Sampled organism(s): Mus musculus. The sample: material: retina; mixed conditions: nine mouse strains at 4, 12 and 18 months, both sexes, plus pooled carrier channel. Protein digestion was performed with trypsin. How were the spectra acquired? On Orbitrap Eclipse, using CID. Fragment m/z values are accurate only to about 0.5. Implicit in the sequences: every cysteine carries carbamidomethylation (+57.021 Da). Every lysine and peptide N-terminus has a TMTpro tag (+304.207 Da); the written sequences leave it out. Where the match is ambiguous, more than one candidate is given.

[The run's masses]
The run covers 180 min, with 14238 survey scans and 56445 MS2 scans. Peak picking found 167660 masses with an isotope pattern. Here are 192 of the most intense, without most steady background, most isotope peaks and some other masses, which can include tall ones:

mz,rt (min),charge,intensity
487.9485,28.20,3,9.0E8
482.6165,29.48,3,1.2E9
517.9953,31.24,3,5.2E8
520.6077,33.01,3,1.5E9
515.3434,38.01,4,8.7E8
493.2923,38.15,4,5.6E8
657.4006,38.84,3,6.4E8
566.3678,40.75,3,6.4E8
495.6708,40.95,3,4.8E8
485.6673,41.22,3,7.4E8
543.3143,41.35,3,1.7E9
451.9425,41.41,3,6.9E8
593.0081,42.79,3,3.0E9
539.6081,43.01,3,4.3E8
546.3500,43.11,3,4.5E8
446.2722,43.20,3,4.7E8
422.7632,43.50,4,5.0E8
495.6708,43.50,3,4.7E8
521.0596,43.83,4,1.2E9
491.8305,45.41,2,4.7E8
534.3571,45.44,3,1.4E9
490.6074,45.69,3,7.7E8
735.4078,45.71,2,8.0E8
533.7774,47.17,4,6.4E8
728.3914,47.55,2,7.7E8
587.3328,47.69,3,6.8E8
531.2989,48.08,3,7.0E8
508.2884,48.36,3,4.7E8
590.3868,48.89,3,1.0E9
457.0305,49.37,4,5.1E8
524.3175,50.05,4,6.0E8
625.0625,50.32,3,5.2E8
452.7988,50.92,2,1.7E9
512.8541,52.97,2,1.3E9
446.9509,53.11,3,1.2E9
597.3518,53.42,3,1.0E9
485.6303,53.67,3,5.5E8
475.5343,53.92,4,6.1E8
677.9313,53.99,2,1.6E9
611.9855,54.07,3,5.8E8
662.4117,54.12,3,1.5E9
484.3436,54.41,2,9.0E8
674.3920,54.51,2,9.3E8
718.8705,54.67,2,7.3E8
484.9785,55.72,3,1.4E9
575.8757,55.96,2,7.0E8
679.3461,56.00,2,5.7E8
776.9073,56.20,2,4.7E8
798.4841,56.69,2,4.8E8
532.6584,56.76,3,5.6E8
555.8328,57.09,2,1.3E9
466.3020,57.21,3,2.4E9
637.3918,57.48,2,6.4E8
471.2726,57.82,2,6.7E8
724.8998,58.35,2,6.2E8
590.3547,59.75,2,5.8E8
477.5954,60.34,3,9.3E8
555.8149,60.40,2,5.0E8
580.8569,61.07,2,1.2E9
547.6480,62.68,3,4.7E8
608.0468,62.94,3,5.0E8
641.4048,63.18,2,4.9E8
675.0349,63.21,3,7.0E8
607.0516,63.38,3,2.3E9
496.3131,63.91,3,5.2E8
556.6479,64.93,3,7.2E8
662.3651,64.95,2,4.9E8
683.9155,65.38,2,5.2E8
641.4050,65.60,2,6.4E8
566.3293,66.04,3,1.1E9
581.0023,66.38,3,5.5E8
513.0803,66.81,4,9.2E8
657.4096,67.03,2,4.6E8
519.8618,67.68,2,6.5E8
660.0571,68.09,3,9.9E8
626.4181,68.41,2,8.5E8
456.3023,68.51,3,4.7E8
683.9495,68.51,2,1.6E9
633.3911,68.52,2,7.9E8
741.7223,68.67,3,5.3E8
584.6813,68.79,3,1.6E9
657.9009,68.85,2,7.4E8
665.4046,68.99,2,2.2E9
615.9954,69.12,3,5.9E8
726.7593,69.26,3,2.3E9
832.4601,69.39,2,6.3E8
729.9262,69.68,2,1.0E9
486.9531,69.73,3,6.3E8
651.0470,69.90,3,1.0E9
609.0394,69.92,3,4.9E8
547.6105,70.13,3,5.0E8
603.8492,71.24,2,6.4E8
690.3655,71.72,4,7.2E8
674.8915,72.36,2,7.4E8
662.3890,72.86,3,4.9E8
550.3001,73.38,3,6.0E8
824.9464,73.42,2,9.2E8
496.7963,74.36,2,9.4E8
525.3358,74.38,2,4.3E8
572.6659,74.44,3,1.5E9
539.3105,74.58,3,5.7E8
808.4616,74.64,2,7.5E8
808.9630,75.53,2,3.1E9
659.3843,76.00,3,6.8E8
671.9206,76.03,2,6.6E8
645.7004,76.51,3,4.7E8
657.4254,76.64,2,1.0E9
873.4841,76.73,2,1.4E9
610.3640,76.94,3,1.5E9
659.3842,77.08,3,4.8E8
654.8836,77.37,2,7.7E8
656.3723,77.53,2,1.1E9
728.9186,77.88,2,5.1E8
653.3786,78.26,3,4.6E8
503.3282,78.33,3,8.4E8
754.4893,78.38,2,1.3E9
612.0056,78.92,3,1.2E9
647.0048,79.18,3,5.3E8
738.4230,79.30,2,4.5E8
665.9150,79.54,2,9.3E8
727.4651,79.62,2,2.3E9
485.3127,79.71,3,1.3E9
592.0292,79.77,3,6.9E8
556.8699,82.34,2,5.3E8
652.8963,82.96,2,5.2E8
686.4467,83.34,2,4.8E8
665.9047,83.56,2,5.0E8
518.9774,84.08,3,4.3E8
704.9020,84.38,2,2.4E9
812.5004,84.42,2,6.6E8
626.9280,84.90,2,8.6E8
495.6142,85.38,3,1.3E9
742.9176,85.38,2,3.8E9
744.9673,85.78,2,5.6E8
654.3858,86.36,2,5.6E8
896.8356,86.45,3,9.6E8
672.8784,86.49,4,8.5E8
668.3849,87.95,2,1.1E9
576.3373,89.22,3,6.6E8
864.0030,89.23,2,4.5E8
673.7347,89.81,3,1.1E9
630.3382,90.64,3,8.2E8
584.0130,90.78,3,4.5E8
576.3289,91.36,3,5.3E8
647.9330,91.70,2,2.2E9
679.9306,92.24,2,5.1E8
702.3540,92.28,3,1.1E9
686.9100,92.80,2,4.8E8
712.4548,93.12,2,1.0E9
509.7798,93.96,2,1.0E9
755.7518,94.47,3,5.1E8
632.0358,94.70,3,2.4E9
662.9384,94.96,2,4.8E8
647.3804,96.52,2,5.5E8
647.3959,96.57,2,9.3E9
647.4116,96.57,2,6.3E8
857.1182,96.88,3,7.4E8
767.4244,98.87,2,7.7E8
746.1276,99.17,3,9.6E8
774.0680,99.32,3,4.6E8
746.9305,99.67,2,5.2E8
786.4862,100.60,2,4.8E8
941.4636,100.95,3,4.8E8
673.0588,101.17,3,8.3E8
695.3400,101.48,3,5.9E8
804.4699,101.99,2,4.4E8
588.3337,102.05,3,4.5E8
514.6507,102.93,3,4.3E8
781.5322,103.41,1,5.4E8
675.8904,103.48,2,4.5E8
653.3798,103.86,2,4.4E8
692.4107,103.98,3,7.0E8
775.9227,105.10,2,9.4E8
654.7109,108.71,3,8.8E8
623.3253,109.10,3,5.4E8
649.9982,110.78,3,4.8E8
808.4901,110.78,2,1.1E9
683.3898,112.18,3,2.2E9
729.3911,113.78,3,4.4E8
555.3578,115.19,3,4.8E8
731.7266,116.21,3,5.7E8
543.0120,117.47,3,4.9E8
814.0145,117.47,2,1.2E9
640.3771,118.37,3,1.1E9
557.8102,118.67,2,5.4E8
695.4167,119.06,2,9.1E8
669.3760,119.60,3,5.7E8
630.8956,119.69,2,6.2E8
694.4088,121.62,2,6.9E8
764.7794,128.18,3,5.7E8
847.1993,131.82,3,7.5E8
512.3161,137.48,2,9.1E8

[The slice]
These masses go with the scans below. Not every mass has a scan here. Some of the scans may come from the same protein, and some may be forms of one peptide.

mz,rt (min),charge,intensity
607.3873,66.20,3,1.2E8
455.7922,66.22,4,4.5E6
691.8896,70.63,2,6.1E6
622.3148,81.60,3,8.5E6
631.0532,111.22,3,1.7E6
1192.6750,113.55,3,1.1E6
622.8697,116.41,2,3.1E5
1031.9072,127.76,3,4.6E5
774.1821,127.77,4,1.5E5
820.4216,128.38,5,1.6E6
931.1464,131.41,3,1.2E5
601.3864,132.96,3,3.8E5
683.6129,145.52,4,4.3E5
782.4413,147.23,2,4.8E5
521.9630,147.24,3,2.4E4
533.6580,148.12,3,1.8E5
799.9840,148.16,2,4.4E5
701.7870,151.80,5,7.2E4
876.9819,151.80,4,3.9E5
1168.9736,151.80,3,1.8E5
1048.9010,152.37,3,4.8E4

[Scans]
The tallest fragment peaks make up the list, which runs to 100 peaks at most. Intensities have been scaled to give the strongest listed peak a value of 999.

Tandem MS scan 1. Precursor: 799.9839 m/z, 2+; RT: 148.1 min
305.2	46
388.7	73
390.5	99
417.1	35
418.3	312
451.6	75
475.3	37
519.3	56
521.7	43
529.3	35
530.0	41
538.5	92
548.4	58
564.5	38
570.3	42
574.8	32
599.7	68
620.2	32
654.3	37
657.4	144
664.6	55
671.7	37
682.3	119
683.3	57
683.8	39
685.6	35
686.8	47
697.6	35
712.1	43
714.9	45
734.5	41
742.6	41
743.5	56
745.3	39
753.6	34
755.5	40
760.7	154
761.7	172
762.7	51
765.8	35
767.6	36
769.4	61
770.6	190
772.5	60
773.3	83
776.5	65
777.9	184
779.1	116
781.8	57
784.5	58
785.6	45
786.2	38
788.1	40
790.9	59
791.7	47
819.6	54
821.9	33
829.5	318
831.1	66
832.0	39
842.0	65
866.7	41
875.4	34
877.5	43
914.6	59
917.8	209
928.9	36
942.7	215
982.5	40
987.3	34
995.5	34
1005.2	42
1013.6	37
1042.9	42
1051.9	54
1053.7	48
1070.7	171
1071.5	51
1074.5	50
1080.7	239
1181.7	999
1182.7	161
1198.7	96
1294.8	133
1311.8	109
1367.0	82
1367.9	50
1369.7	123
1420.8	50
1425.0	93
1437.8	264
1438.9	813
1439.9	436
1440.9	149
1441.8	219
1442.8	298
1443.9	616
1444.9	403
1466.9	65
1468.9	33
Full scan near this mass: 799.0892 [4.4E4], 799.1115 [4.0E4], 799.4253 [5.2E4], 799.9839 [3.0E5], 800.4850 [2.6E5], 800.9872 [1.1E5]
Interpretation: ITYFIQQLLR
Reliability: 99%
Also possible: none found
Protein: Actin-related protein 3 (Actr3, Q99JY9) (or a close relative)
Explained peaks: y4 = 529.3, y5 = 657.4, y6 = 770.6, y7 = 917.8, y8 = 1080.7, y9 = 1181.7, b1 = 418.3, b2 = 519.3, b3 = 682.3, b4 = 829.5, b5 = 942.7, b6 = 1070.7, b7 = 1198.7, b8 = 1311.8, b9 = 1425.0, y6-NH3 = 753.6, b6-NH3 = 1053.7, b8-NH3 = 1294.8, a5 = 914.6, b3 13C = 683.3, b6 13C = 1071.5, y9 13C = 1182.7

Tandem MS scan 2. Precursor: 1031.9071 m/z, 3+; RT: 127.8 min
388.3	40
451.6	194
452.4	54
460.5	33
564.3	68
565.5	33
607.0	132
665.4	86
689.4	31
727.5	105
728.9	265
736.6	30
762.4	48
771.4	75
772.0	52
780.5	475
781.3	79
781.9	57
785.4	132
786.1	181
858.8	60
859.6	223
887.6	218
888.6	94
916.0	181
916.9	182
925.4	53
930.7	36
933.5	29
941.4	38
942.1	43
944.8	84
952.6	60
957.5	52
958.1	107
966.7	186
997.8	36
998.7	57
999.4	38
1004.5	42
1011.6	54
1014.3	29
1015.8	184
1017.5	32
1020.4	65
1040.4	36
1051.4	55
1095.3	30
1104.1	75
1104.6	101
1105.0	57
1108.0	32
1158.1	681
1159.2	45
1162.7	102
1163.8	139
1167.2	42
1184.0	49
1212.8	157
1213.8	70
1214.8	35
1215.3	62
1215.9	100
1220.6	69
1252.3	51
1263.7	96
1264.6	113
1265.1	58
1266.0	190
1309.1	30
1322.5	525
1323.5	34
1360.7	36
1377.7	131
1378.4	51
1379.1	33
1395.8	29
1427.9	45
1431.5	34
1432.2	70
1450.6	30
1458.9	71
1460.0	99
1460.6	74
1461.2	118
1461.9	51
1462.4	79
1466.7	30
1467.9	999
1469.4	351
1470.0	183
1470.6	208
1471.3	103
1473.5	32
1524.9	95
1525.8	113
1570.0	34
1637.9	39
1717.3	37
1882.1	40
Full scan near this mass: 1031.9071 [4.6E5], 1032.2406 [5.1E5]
Interpretation: FNVDKPFIFNTFQCYLK
Reliability: 99%
Also possible: none found
Protein: Proline dehydrogenase 1, mitochondrial (Prodh, Q9WU79)
Explained peaks: y1 = 451.6, y3 = 727.5, y4 = 887.6, y5 = 1015.8, y6 = 1162.7, y7 = 1263.7, y8 = 1377.7, y8^2 = 689.4, y9 = 1524.9, y10 = 1637.9, y12 = 1882.1, y13^2 = 1158.1, y14^2 = 1215.3, y15^2 = 1264.6, b3 = 665.4, b4 = 780.5, b5 = 1212.8, b5^2 = 607.0, b7^2 = 728.9, b8 = 1570.0, b8^2 = 785.4, b9 = 1717.3, b10^2 = 916.0, b11^2 = 966.7, b12^2 = 1040.4, b13^2 = 1104.6, b15^2 = 1266.0, b16^2 = 1322.5, y5-NH3 = 998.7, y4 13C = 888.6, b5 13C = 1213.8, y9 13C = 1525.8

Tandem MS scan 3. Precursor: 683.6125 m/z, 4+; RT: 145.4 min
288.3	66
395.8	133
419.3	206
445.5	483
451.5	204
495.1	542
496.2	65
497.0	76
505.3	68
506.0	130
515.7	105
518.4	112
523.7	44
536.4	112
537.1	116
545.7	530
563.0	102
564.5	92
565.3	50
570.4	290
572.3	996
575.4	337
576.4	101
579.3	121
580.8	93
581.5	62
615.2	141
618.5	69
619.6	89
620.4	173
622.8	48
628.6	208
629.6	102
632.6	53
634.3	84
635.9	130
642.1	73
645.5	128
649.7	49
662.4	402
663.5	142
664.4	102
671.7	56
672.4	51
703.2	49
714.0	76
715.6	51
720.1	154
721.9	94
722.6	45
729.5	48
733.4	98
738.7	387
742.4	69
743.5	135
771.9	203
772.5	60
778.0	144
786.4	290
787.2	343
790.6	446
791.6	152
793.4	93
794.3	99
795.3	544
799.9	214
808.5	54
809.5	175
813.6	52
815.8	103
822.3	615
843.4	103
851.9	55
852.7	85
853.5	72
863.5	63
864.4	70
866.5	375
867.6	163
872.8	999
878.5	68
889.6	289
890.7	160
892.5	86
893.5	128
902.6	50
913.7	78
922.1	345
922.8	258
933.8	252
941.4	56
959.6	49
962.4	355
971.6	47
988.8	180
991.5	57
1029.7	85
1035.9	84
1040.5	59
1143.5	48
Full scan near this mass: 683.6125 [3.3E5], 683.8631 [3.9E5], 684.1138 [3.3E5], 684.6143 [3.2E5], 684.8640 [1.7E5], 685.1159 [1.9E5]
Interpretation: TVDIGVVTAEDALNYGFSGVMLR
Reliability: 99%
Also possible: none found
Protein: NADH dehydrogenase [ubiquinone] iron-sulfur protein 2, mitochondrial (Ndufs2, Q91WD5)
Explained peaks: y3 = 419.3, y4 = 518.4, y5 = 575.4, y6 = 662.4, y7 = 809.5, y8 = 866.5, y9 = 1029.7, y10 = 1143.5, y13^2 = 721.9, y15^2 = 822.3, y16^2 = 872.8, y17^2 = 922.1, y18^2 = 971.6, b2 = 505.3, b3 = 620.4, b4 = 733.4, b5 = 790.6, b6 = 889.6, b6^2 = 445.5, b12^2 = 738.7, b13^2 = 795.3, b15^2 = 933.8, b16^2 = 962.4, b17^2 = 1035.9, b4-H2O = 715.6, b5-H2O = 772.5, b12-H2O^2 = 729.5, y5 13C = 576.4, y6 13C = 663.5, b5 13C = 791.6, y8 13C = 867.6, b6 13C = 890.7

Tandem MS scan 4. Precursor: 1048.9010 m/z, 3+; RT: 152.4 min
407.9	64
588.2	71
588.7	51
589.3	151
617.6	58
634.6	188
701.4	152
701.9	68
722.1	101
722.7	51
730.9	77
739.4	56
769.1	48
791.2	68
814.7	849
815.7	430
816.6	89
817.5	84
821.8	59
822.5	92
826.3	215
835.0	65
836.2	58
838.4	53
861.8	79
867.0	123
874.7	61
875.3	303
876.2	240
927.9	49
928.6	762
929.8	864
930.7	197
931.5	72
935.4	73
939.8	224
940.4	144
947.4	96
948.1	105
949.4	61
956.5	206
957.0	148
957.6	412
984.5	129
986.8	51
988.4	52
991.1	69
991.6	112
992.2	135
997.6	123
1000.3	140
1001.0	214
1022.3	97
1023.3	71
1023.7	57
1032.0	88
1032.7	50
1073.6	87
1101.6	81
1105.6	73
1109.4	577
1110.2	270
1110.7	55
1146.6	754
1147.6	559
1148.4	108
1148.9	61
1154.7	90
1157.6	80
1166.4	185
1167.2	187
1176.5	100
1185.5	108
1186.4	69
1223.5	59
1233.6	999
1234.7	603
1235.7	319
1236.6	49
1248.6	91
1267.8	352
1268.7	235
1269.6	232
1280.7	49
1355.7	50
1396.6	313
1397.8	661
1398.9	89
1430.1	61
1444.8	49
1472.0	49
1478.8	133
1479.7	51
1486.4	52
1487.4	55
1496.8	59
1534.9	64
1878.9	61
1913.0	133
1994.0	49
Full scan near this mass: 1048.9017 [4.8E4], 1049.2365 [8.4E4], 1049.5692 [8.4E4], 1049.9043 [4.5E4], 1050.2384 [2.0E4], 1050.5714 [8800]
Interpretation: GLILINPQNPLGDVYSPEELQDFLR
Reliability: 90%
Also possible: none found
Protein: 1-aminocyclopropane-1-carboxylate synthase-like protein 1 (Accs, A2AIG8)
Explained peaks: y9 = 1146.6, y10 = 1233.6, y10^2 = 617.6, y11 = 1396.6, y16^2 = 939.8, y19^2 = 1109.4, y20^2 = 1166.4, b4 = 701.4, b5 = 814.7, b6 = 928.6, b9 = 1267.8, b9^2 = 634.6, b12 = 1534.9, b14^2 = 875.3, b15^2 = 956.5, b16^2 = 1000.3, b22^2 = 1355.7, b16-H2O^2 = 991.1, b5 13C = 815.7, y9 13C = 1147.6, y10 13C = 1234.7, b9 13C = 1268.7

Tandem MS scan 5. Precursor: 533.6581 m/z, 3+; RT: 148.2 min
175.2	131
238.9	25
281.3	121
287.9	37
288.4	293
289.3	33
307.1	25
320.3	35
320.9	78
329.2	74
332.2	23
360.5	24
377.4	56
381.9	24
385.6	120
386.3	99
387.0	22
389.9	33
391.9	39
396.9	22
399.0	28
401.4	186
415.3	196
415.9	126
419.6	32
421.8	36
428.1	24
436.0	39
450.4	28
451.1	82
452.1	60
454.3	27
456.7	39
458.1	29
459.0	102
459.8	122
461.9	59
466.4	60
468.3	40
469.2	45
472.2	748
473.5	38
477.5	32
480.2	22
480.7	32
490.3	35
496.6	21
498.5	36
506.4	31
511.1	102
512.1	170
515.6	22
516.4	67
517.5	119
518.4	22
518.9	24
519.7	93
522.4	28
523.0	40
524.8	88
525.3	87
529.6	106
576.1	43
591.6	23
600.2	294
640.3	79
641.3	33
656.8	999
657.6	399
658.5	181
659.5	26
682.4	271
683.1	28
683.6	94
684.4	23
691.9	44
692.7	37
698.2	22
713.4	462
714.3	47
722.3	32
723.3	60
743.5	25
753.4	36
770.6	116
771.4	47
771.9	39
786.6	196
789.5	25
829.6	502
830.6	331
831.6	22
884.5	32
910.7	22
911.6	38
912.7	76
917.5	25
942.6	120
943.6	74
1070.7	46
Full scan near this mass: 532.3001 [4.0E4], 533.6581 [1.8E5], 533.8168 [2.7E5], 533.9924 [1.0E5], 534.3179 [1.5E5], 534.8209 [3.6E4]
The same neutral mass as scan 1, in a different charge state and at about the same time. Shared peaks include that scan's b3, b4, b5, b6 and y6.
Interpretation: ITYFIQQLLR
Reliability: 99%
Also possible: none found
Protein: Actin-related protein 3 (Actr3, Q99JY9) (or a close relative)
Explained peaks: y1 = 175.2, y2 = 288.4, y3 = 401.4, y6 = 770.6, b3 = 682.4, b4 = 829.6, b4^2 = 415.3, b5 = 942.6, b5^2 = 472.2, b6 = 1070.7, b7^2 = 600.2, b8^2 = 656.8, b9^2 = 713.4, y6 13C = 771.4, b4 13C = 830.6, b5 13C = 943.6

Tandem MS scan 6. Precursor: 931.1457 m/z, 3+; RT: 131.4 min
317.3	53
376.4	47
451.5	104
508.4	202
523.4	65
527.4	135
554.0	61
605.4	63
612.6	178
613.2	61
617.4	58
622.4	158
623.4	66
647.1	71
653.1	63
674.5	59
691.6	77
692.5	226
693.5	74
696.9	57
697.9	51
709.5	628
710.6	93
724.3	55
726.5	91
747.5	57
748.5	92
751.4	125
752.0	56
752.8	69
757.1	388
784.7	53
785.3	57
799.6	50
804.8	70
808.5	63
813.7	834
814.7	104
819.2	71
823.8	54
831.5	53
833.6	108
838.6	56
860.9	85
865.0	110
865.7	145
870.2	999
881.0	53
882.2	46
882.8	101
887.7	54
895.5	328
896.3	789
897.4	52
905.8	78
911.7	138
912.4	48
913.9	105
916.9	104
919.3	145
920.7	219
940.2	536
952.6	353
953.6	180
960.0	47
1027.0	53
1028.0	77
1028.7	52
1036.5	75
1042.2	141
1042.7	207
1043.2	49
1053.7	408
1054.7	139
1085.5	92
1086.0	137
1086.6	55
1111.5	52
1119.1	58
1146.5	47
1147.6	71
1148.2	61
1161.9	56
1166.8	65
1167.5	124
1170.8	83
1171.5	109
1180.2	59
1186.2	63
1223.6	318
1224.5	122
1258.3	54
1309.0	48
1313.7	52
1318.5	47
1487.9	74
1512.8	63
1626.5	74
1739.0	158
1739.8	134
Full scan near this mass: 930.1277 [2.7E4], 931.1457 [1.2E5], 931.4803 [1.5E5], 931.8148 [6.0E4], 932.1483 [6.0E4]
Interpretation: AFDINSDGVCELITGWSNGK
Reliability: 99%
Also possible: none found
Protein: BBSome complex member BBS2 (Bbs2, Q9CWF6)
Explained peaks: y1 = 451.5, y2 = 508.4, y3 = 622.4, y4 = 709.5, y5 = 895.5, y7 = 1053.7, y7^2 = 527.4, y8 = 1166.8, b2 = 523.4, b4 = 751.4, b9 = 1223.6, b9^2 = 612.6, b11 = 1512.8, b11^2 = 757.1, b12^2 = 813.7, b13 = 1739.0, b13^2 = 870.2, b16^2 = 1042.2, b17^2 = 1086.0, b19^2 = 1171.5, y3-NH3 = 605.4, b15-H2O^2 = 940.2, b10^2 or y4-NH3 = 692.5, b14-H2O^2 or y14-H2O^2 = 911.7, y14^2 or b14^2 = 920.7, y6 or b6 = 952.6, y3 13C = 623.4, y4 13C = 710.6, y7 13C = 1054.7, b9 13C = 1224.5, b13 13C = 1739.8

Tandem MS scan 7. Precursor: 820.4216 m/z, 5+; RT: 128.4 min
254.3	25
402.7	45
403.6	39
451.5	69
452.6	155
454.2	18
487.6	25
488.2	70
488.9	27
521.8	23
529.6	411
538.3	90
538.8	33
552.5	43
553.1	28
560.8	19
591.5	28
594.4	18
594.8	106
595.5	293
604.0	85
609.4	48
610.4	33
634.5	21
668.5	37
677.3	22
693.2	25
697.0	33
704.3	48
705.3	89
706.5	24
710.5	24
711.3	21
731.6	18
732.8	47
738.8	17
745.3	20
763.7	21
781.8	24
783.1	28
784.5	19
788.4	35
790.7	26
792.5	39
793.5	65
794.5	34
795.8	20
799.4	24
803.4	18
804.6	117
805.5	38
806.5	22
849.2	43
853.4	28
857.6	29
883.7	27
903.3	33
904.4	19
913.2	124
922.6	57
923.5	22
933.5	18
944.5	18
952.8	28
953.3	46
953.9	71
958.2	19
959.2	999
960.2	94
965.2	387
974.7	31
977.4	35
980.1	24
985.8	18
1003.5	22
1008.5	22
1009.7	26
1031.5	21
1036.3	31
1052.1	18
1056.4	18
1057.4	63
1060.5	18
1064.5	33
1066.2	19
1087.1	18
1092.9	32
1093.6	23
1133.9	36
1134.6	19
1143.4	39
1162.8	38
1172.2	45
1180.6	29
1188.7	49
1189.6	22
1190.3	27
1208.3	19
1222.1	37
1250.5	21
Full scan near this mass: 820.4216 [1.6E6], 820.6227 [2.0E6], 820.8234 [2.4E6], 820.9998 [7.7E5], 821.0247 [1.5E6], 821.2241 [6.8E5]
Interpretation: VTEAVVATMPEGLTPDLVQEACESELNEATGTK
Reliability: 90%
Also possible: none found
Protein: Reticulon-4 (Rtn4, Q99P72)
Explained peaks: y1 = 451.5, y2 = 552.5, y3 = 609.4, y4 = 710.5, b3 = 634.5, b4 = 705.3, b5 = 804.6, b6^2 = 452.6, b7 = 974.7, b8^2 = 538.3, b9^2 = 604.0, y3-H2O = 591.5, y14-H2O^2 = 913.2, b9-H2O = 1188.7, b5 13C = 805.5, b9-H2O 13C = 1189.6

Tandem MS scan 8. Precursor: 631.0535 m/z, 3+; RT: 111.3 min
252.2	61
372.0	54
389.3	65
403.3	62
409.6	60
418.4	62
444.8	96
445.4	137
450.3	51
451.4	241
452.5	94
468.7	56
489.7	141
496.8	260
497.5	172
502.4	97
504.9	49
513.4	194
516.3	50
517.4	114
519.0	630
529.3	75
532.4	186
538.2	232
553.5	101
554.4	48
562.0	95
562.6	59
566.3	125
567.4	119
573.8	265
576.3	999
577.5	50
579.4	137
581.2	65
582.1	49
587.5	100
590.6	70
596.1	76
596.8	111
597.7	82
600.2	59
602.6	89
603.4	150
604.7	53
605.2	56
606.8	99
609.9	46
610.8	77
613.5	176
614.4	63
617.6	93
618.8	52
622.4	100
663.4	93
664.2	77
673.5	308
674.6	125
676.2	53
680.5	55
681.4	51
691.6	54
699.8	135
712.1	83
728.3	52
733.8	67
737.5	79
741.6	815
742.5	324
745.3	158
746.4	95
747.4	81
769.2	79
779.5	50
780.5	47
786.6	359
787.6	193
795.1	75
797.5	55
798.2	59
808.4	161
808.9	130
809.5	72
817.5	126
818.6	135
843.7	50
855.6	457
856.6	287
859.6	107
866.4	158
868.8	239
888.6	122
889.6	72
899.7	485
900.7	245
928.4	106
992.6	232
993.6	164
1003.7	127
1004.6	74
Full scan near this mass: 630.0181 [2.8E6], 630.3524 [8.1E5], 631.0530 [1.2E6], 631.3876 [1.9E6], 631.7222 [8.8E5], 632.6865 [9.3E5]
Interpretation: LLAALLHNPQLVER
Reliability: 99%
Also possible: none found
Protein: Ncbp2 antisense 2 (head to head) (Ncbp2as2, A0A0J9YTR2)
Explained peaks: y3 = 403.3, y4 = 516.3, y6 = 741.6, y7 = 855.6, y8 = 992.6, y8^2 = 496.8, y9^2 = 553.5, y10^2 = 609.9, y13^2 = 737.5, b1 = 418.4, b3 = 602.6, b4 = 673.5, b5 = 786.6, b6 = 899.7, b7^2 = 519.0, b8^2 = 576.3, b11^2 = 745.3, b2-H2O = 513.4, b4 13C = 674.6, y6 13C = 742.5, b5 13C = 787.6, y7 13C = 856.6, b6 13C = 900.7, y8 13C = 993.6

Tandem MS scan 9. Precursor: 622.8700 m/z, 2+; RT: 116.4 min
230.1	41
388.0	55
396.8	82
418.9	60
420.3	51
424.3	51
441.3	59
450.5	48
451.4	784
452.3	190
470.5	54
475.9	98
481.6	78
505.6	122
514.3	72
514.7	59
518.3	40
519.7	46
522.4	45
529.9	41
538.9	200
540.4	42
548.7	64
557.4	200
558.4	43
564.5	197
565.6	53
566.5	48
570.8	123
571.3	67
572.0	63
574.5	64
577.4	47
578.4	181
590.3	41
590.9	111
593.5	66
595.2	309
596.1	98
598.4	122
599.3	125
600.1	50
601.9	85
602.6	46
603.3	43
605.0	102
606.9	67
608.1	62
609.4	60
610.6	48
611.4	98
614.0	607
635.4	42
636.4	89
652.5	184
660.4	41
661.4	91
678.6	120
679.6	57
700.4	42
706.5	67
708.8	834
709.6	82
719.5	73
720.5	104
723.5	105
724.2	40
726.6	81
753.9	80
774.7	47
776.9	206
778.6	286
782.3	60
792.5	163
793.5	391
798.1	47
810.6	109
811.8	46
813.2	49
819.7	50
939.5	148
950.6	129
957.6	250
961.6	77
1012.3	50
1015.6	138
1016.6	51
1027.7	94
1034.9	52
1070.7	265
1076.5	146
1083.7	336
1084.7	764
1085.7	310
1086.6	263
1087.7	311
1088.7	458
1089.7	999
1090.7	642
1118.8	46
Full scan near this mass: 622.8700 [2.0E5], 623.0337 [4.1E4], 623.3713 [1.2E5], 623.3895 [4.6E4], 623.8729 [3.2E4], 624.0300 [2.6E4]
Interpretation: FSLASFLR
Reliability: 99%
Also possible: none found
Protein: Cytoplasmic dynein 2 heavy chain 1 (Dync2h1, Q45VK7)
Explained peaks: y4 = 522.4, y6 = 706.5, y7 = 793.5, b1 = 452.3, b3 = 652.5, b4 = 723.5, b5 = 810.6, b6 = 957.6, b7 = 1070.7, b5-H2O = 792.5, b6-H2O = 939.5, a1 = 424.3, p-H2O^2 = 614.0, b5 13C = 811.8

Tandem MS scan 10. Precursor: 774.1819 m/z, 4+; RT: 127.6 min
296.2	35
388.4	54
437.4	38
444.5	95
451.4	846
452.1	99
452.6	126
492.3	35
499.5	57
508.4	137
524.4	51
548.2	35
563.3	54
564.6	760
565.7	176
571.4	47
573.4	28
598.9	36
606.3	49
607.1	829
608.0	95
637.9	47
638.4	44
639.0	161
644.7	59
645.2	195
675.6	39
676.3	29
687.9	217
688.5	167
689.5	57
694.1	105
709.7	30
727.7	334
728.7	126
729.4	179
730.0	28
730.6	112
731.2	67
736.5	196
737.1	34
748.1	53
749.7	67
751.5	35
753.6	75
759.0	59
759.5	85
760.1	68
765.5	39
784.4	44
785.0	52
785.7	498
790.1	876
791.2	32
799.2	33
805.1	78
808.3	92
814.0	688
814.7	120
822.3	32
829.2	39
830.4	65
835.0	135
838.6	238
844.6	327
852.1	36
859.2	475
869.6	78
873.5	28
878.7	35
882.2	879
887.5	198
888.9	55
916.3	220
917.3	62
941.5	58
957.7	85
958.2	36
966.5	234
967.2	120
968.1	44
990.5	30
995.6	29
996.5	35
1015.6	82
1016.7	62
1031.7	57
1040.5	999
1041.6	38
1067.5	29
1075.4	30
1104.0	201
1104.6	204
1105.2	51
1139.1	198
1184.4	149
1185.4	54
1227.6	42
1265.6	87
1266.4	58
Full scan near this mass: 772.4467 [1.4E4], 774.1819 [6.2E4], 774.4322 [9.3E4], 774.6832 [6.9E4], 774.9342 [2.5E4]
The same neutral mass as scan 2, at another charge and at about the same time. The peaks in common include scan 2's b10^2, b11^2, b12^2, b13^2, y1, y3, y4 and y5.
Interpretation: FNVDKPFIFNTFQCYLK
Reliability: 99%
Also possible: none found
Protein: Proline dehydrogenase 1, mitochondrial (Prodh, Q9WU79)
Explained peaks: y1 = 451.4, y2 = 564.6, y3 = 727.7, y4 = 887.5, y4^2 = 444.5, y5 = 1015.6, y5^2 = 508.4, b5^2 = 607.1, b7^2 = 729.4, b8^2 = 785.7, b9^2 = 859.2, b10^2 = 916.3, b11^2 = 966.5, b12^2 = 1040.5, b13^2 = 1104.6, b14^2 = 1184.4, y4-H2O = 869.6, b11-H2O^2 = 957.7, y2 13C = 565.7, y3 13C = 728.7, y5 13C = 1016.7

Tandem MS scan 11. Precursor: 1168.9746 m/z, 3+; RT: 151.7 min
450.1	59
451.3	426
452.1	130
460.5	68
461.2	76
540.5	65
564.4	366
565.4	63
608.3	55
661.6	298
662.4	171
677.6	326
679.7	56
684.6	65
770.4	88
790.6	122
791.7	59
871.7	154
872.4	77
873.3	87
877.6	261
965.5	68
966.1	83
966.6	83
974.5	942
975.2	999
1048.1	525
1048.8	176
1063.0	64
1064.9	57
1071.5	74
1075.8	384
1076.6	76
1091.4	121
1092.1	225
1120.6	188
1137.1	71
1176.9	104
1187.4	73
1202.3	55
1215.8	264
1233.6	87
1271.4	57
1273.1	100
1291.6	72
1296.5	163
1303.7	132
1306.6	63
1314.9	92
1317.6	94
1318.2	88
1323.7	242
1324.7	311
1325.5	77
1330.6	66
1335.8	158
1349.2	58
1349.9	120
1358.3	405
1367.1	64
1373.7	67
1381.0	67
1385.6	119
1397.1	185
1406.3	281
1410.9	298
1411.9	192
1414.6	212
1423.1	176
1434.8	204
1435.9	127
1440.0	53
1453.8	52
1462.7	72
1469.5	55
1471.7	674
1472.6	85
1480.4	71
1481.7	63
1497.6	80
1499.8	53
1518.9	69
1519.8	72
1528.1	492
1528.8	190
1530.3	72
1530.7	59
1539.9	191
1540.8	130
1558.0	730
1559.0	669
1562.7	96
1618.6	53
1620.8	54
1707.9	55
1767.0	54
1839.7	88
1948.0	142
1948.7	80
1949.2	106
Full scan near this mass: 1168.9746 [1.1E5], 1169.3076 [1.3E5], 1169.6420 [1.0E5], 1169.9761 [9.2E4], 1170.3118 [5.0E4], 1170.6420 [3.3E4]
Interpretation: GVSLPLGFTFSFPCQQNSLDQSILLK
Reliability: 99%
Also possible: none found
Protein: Hexokinase-2 (Hk2, O08528)
Explained peaks: y1 = 451.3, y2 = 564.4, y3 = 677.6, y4 = 790.6, y5 = 877.6, y7 = 1120.6, y8 = 1233.6, y10 = 1434.8, y11 = 1562.7, y14 = 1948.0, y14^2 = 974.5, y15^2 = 1048.1, y16^2 = 1091.4, y20^2 = 1317.6, y22^2 = 1423.1, b2 = 461.2, b4 = 661.6, b6 = 871.7, b8 = 1075.8, b9 = 1176.9, b10 = 1323.7, b11 = 1410.9, b12 = 1558.0, b21^2 = 1314.9, b22^2 = 1358.3, b24^2 = 1471.7, b25^2 = 1528.1, y14-H2O^2 = 965.5, b12-H2O = 1539.9, b22-H2O^2 = 1349.2, b25-H2O^2 = 1518.9, y18^2 or y8-H2O = 1215.8, b23^2 or y22-NH3^2 = 1414.6, y1 13C = 452.1, y2 13C = 565.4, y4 13C = 791.7, b11 13C = 1411.9, y10 13C = 1435.9, b12-H2O 13C = 1540.8, b12 13C = 1559.0

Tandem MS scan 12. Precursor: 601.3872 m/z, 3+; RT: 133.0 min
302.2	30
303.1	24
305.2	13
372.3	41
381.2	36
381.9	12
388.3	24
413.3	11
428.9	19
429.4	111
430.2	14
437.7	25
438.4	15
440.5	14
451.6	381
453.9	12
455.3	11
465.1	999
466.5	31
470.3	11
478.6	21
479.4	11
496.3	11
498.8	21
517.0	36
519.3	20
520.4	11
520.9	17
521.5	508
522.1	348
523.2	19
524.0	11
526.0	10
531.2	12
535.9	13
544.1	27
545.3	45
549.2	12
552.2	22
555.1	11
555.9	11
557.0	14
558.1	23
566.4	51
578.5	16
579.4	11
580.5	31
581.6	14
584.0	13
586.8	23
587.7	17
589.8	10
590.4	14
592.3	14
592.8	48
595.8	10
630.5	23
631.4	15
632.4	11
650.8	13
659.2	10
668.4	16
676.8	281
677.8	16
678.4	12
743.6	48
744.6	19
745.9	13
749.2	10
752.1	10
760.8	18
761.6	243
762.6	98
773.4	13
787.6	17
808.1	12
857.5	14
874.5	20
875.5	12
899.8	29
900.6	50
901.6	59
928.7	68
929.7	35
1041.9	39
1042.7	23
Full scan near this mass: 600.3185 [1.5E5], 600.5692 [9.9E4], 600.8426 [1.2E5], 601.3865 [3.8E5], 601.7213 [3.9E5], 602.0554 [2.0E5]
Interpretation: LVLINALYFK
Reliability: 99%
Also possible: none found
Protein: Leukocyte elastase inhibitor (Serpinb9, O08797)
Explained peaks: y1 = 451.6, y3 = 761.6, b3 = 630.5, b5^2 = 429.4, b6 = 928.7, b6^2 = 465.1, b7 = 1041.9, b7^2 = 521.5, b9^2 = 676.8, y2-H2O = 580.5, y2-H2O 13C = 581.6, y3 13C = 762.6, b6 13C = 929.7, b7 13C = 1042.7

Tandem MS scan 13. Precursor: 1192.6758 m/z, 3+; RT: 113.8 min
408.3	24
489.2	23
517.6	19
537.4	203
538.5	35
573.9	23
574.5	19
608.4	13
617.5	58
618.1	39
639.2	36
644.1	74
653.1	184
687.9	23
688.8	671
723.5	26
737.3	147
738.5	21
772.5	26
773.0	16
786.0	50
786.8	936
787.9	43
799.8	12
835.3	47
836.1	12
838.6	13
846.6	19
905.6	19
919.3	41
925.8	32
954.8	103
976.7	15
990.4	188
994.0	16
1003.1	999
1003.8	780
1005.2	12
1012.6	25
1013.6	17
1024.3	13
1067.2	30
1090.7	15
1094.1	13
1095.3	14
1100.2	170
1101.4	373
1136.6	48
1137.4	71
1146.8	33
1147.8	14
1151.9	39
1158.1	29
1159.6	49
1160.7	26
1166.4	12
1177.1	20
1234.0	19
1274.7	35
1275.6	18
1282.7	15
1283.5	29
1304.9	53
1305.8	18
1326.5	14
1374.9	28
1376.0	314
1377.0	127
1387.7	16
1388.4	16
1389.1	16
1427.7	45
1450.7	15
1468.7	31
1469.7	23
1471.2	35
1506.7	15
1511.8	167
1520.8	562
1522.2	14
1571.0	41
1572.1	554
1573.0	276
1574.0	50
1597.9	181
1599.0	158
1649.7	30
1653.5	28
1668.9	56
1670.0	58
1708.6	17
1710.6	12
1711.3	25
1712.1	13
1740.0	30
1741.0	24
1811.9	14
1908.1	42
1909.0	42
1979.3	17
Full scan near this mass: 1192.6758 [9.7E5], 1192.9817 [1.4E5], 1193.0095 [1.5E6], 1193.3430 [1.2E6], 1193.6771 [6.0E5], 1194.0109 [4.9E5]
Interpretation: KPAAGLSAAPVPPAAAPLLDFSSDSVPPAPR
Reliability: 99%
Also possible: none found
Protein: Reticulon-4 (Rtn4, Q99P72)
Explained peaks: y5 = 537.4, y7 = 723.5, y10 = 1012.6, y11 = 1159.6, y12 = 1274.7, y15 = 1597.9, y16 = 1668.9, y17 = 1740.0, y19 = 1908.1, y20^2 = 1003.1, y22^2 = 1101.4, y23^2 = 1136.6, b4 = 976.7, b6 = 1146.8, b6^2 = 573.9, b7^2 = 617.5, b8 = 1304.9, b8^2 = 653.1, b9 = 1376.0, b9^2 = 688.8, b10^2 = 737.3, b11 = 1572.1, b11^2 = 786.8, b14^2 = 919.3, b16 = 1979.3, b16^2 = 990.4, b19^2 = 1151.9, b25^2 = 1471.2, b26^2 = 1520.8, b15^2 or y19^2 = 954.8, b26-H2O^2 or b26-NH3^2 = 1511.8, y5 13C = 538.5, y10 13C = 1013.6, b6 13C = 1147.8, y11 13C = 1160.7, y12 13C = 1275.6, b8 13C = 1305.8, b9 13C = 1377.0, b11 13C = 1573.0, y15 13C = 1599.0, y16 13C = 1670.0, y17 13C = 1741.0, y19 13C = 1909.0

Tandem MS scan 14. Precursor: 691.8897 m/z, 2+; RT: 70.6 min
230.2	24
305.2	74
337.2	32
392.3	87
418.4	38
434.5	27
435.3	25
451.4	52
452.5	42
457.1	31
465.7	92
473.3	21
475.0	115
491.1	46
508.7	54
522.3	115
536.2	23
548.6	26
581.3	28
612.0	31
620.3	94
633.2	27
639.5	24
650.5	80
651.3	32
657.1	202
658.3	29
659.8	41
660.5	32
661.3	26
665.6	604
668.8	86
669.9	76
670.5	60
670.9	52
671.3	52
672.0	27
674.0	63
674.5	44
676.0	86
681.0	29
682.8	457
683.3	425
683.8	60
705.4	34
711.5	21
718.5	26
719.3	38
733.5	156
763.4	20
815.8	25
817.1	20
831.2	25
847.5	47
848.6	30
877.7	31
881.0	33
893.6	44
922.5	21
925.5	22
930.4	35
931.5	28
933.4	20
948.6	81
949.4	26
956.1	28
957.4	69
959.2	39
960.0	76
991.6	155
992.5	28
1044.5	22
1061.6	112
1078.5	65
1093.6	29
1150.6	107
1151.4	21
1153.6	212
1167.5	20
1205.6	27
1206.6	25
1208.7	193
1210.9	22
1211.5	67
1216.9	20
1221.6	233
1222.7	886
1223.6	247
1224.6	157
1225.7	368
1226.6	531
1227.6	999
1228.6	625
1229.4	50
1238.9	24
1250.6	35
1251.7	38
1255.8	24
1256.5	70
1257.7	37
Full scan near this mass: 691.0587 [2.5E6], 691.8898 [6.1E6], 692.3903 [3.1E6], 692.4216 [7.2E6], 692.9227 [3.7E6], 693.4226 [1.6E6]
Interpretation: SNNINTLFR
Reliability: 99%
Also possible: none found
Protein: BBSome complex member BBS2 (Bbs2, Q9CWF6)
Explained peaks: y3 = 435.3, y6 = 763.4, y8 = 991.6, b1 = 392.3, b3 = 620.3, b4 = 733.5, b5 = 847.5, b6 = 948.6, b7 = 1061.6, b8 = 1208.7, y2-NH3 = 305.2, b6-H2O = 930.4, b7-NH3 = 1044.5, a4 = 705.4, p-H2O^2 = 682.8, b5 13C = 848.6, b6 13C = 949.4, y8 13C = 992.5

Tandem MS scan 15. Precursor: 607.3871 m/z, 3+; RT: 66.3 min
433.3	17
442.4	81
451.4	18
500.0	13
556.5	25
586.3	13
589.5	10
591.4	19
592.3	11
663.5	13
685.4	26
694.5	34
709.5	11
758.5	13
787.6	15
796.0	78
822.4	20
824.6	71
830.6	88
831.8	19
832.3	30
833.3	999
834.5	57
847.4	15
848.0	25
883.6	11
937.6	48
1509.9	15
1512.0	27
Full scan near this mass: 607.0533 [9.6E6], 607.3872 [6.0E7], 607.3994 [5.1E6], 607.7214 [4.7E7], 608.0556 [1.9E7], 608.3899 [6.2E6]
Interpretation: QYLLDKK
Reliability: 90%
Also possible: none found
Protein: Gamma-crystallin S (Crygs, O35486)
Explained peaks: y2^2 = 442.4, y4^2 = 556.5, y6^2 = 694.5, b4 = 822.4, b5 = 937.6

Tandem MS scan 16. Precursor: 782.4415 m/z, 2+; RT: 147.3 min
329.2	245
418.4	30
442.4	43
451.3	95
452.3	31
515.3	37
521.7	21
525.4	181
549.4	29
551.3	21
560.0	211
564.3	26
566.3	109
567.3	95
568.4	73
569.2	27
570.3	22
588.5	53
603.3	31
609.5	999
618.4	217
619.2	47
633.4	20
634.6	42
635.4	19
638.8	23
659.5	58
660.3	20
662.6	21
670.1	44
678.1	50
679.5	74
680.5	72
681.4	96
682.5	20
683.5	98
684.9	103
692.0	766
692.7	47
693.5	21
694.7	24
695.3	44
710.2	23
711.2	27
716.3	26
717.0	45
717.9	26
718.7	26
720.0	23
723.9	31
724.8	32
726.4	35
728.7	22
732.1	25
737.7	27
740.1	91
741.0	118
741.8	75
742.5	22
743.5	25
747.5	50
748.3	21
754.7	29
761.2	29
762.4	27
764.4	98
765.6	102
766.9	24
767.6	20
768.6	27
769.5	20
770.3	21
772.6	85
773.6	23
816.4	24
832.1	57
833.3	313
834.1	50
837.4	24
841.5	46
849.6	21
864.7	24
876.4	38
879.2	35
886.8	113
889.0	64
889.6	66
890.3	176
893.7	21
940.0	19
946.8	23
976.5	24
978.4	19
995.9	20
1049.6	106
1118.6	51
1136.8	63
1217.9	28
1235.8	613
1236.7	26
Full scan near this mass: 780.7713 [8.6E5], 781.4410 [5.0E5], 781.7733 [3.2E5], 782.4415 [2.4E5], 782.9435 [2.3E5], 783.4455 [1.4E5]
Interpretation: LGLALNYSVFY
Reliability: 99%
Also possible: none found
Protein: 14-3-3 protein gamma (Ywhag, P61982)
Explained peaks: y2 = 329.2, y4 = 515.3, y8 = 976.5, b1 = 418.4, b3 = 588.5, b4 = 659.5, b5 = 772.6, b7 = 1049.6, b8 = 1136.8, b9 = 1235.8, b8-H2O = 1118.6, b9 13C = 1236.7

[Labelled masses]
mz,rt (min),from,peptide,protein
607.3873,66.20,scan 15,QYLLDKK,Crygs
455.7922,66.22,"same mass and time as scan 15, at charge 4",QYLLDKK,Crygs
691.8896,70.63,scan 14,SNNINTLFR,Bbs2
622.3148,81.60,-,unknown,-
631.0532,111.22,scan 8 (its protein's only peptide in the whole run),LLAALLHNPQLVER,Ncbp2as2 (rests on one peptide)
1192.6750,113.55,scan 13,KPAAGLSAAPVPPAAAPLLDFSSDSVPPAPR,Rtn4
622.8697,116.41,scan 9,FSLASFLR,Dync2h1
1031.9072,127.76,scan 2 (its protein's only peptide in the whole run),FNVDKPFIFNTFQCYLK,Prodh (rests on one peptide)
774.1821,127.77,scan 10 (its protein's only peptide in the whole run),FNVDKPFIFNTFQCYLK,Prodh (rests on one peptide)
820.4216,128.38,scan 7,VTEAVVATMPEGLTPDLVQEACESELNEATGTK,Rtn4
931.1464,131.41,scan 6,AFDINSDGVCELITGWSNGK,Bbs2
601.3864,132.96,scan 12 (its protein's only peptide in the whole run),LVLINALYFK,Serpinb9 (rests on one peptide)
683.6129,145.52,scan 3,TVDIGVVTAEDALNYGFSGVMLR,Ndufs2
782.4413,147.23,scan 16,LGLALNYSVFY,Ywhag
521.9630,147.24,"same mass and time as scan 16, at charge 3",LGLALNYSVFY,Ywhag
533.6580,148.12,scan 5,ITYFIQQLLR,Actr3 (or a close relative)
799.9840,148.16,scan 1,ITYFIQQLLR,Actr3 (or a close relative)
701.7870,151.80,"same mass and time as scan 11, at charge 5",GVSLPLGFTFSFPCQQNSLDQSILLK,Hk2
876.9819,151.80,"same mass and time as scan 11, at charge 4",GVSLPLGFTFSFPCQQNSLDQSILLK,Hk2
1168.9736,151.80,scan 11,GVSLPLGFTFSFPCQQNSLDQSILLK,Hk2
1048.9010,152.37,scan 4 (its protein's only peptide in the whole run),GLILINPQNPLGDVYSPEELQDFLR,Accs (rests on one peptide)

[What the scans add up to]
- Scans 6 and 14: 2 peptides of BBSome complex member BBS2 (Bbs2, Q9CWF6). These scans cover residues 249-268 and 704-712 of its 721 residues.
- Scans 7 and 13: 2 peptides of Reticulon-4 (Rtn4, Q99P72). These scans cover residues 59-89 and 516-548 of its 1162 residues.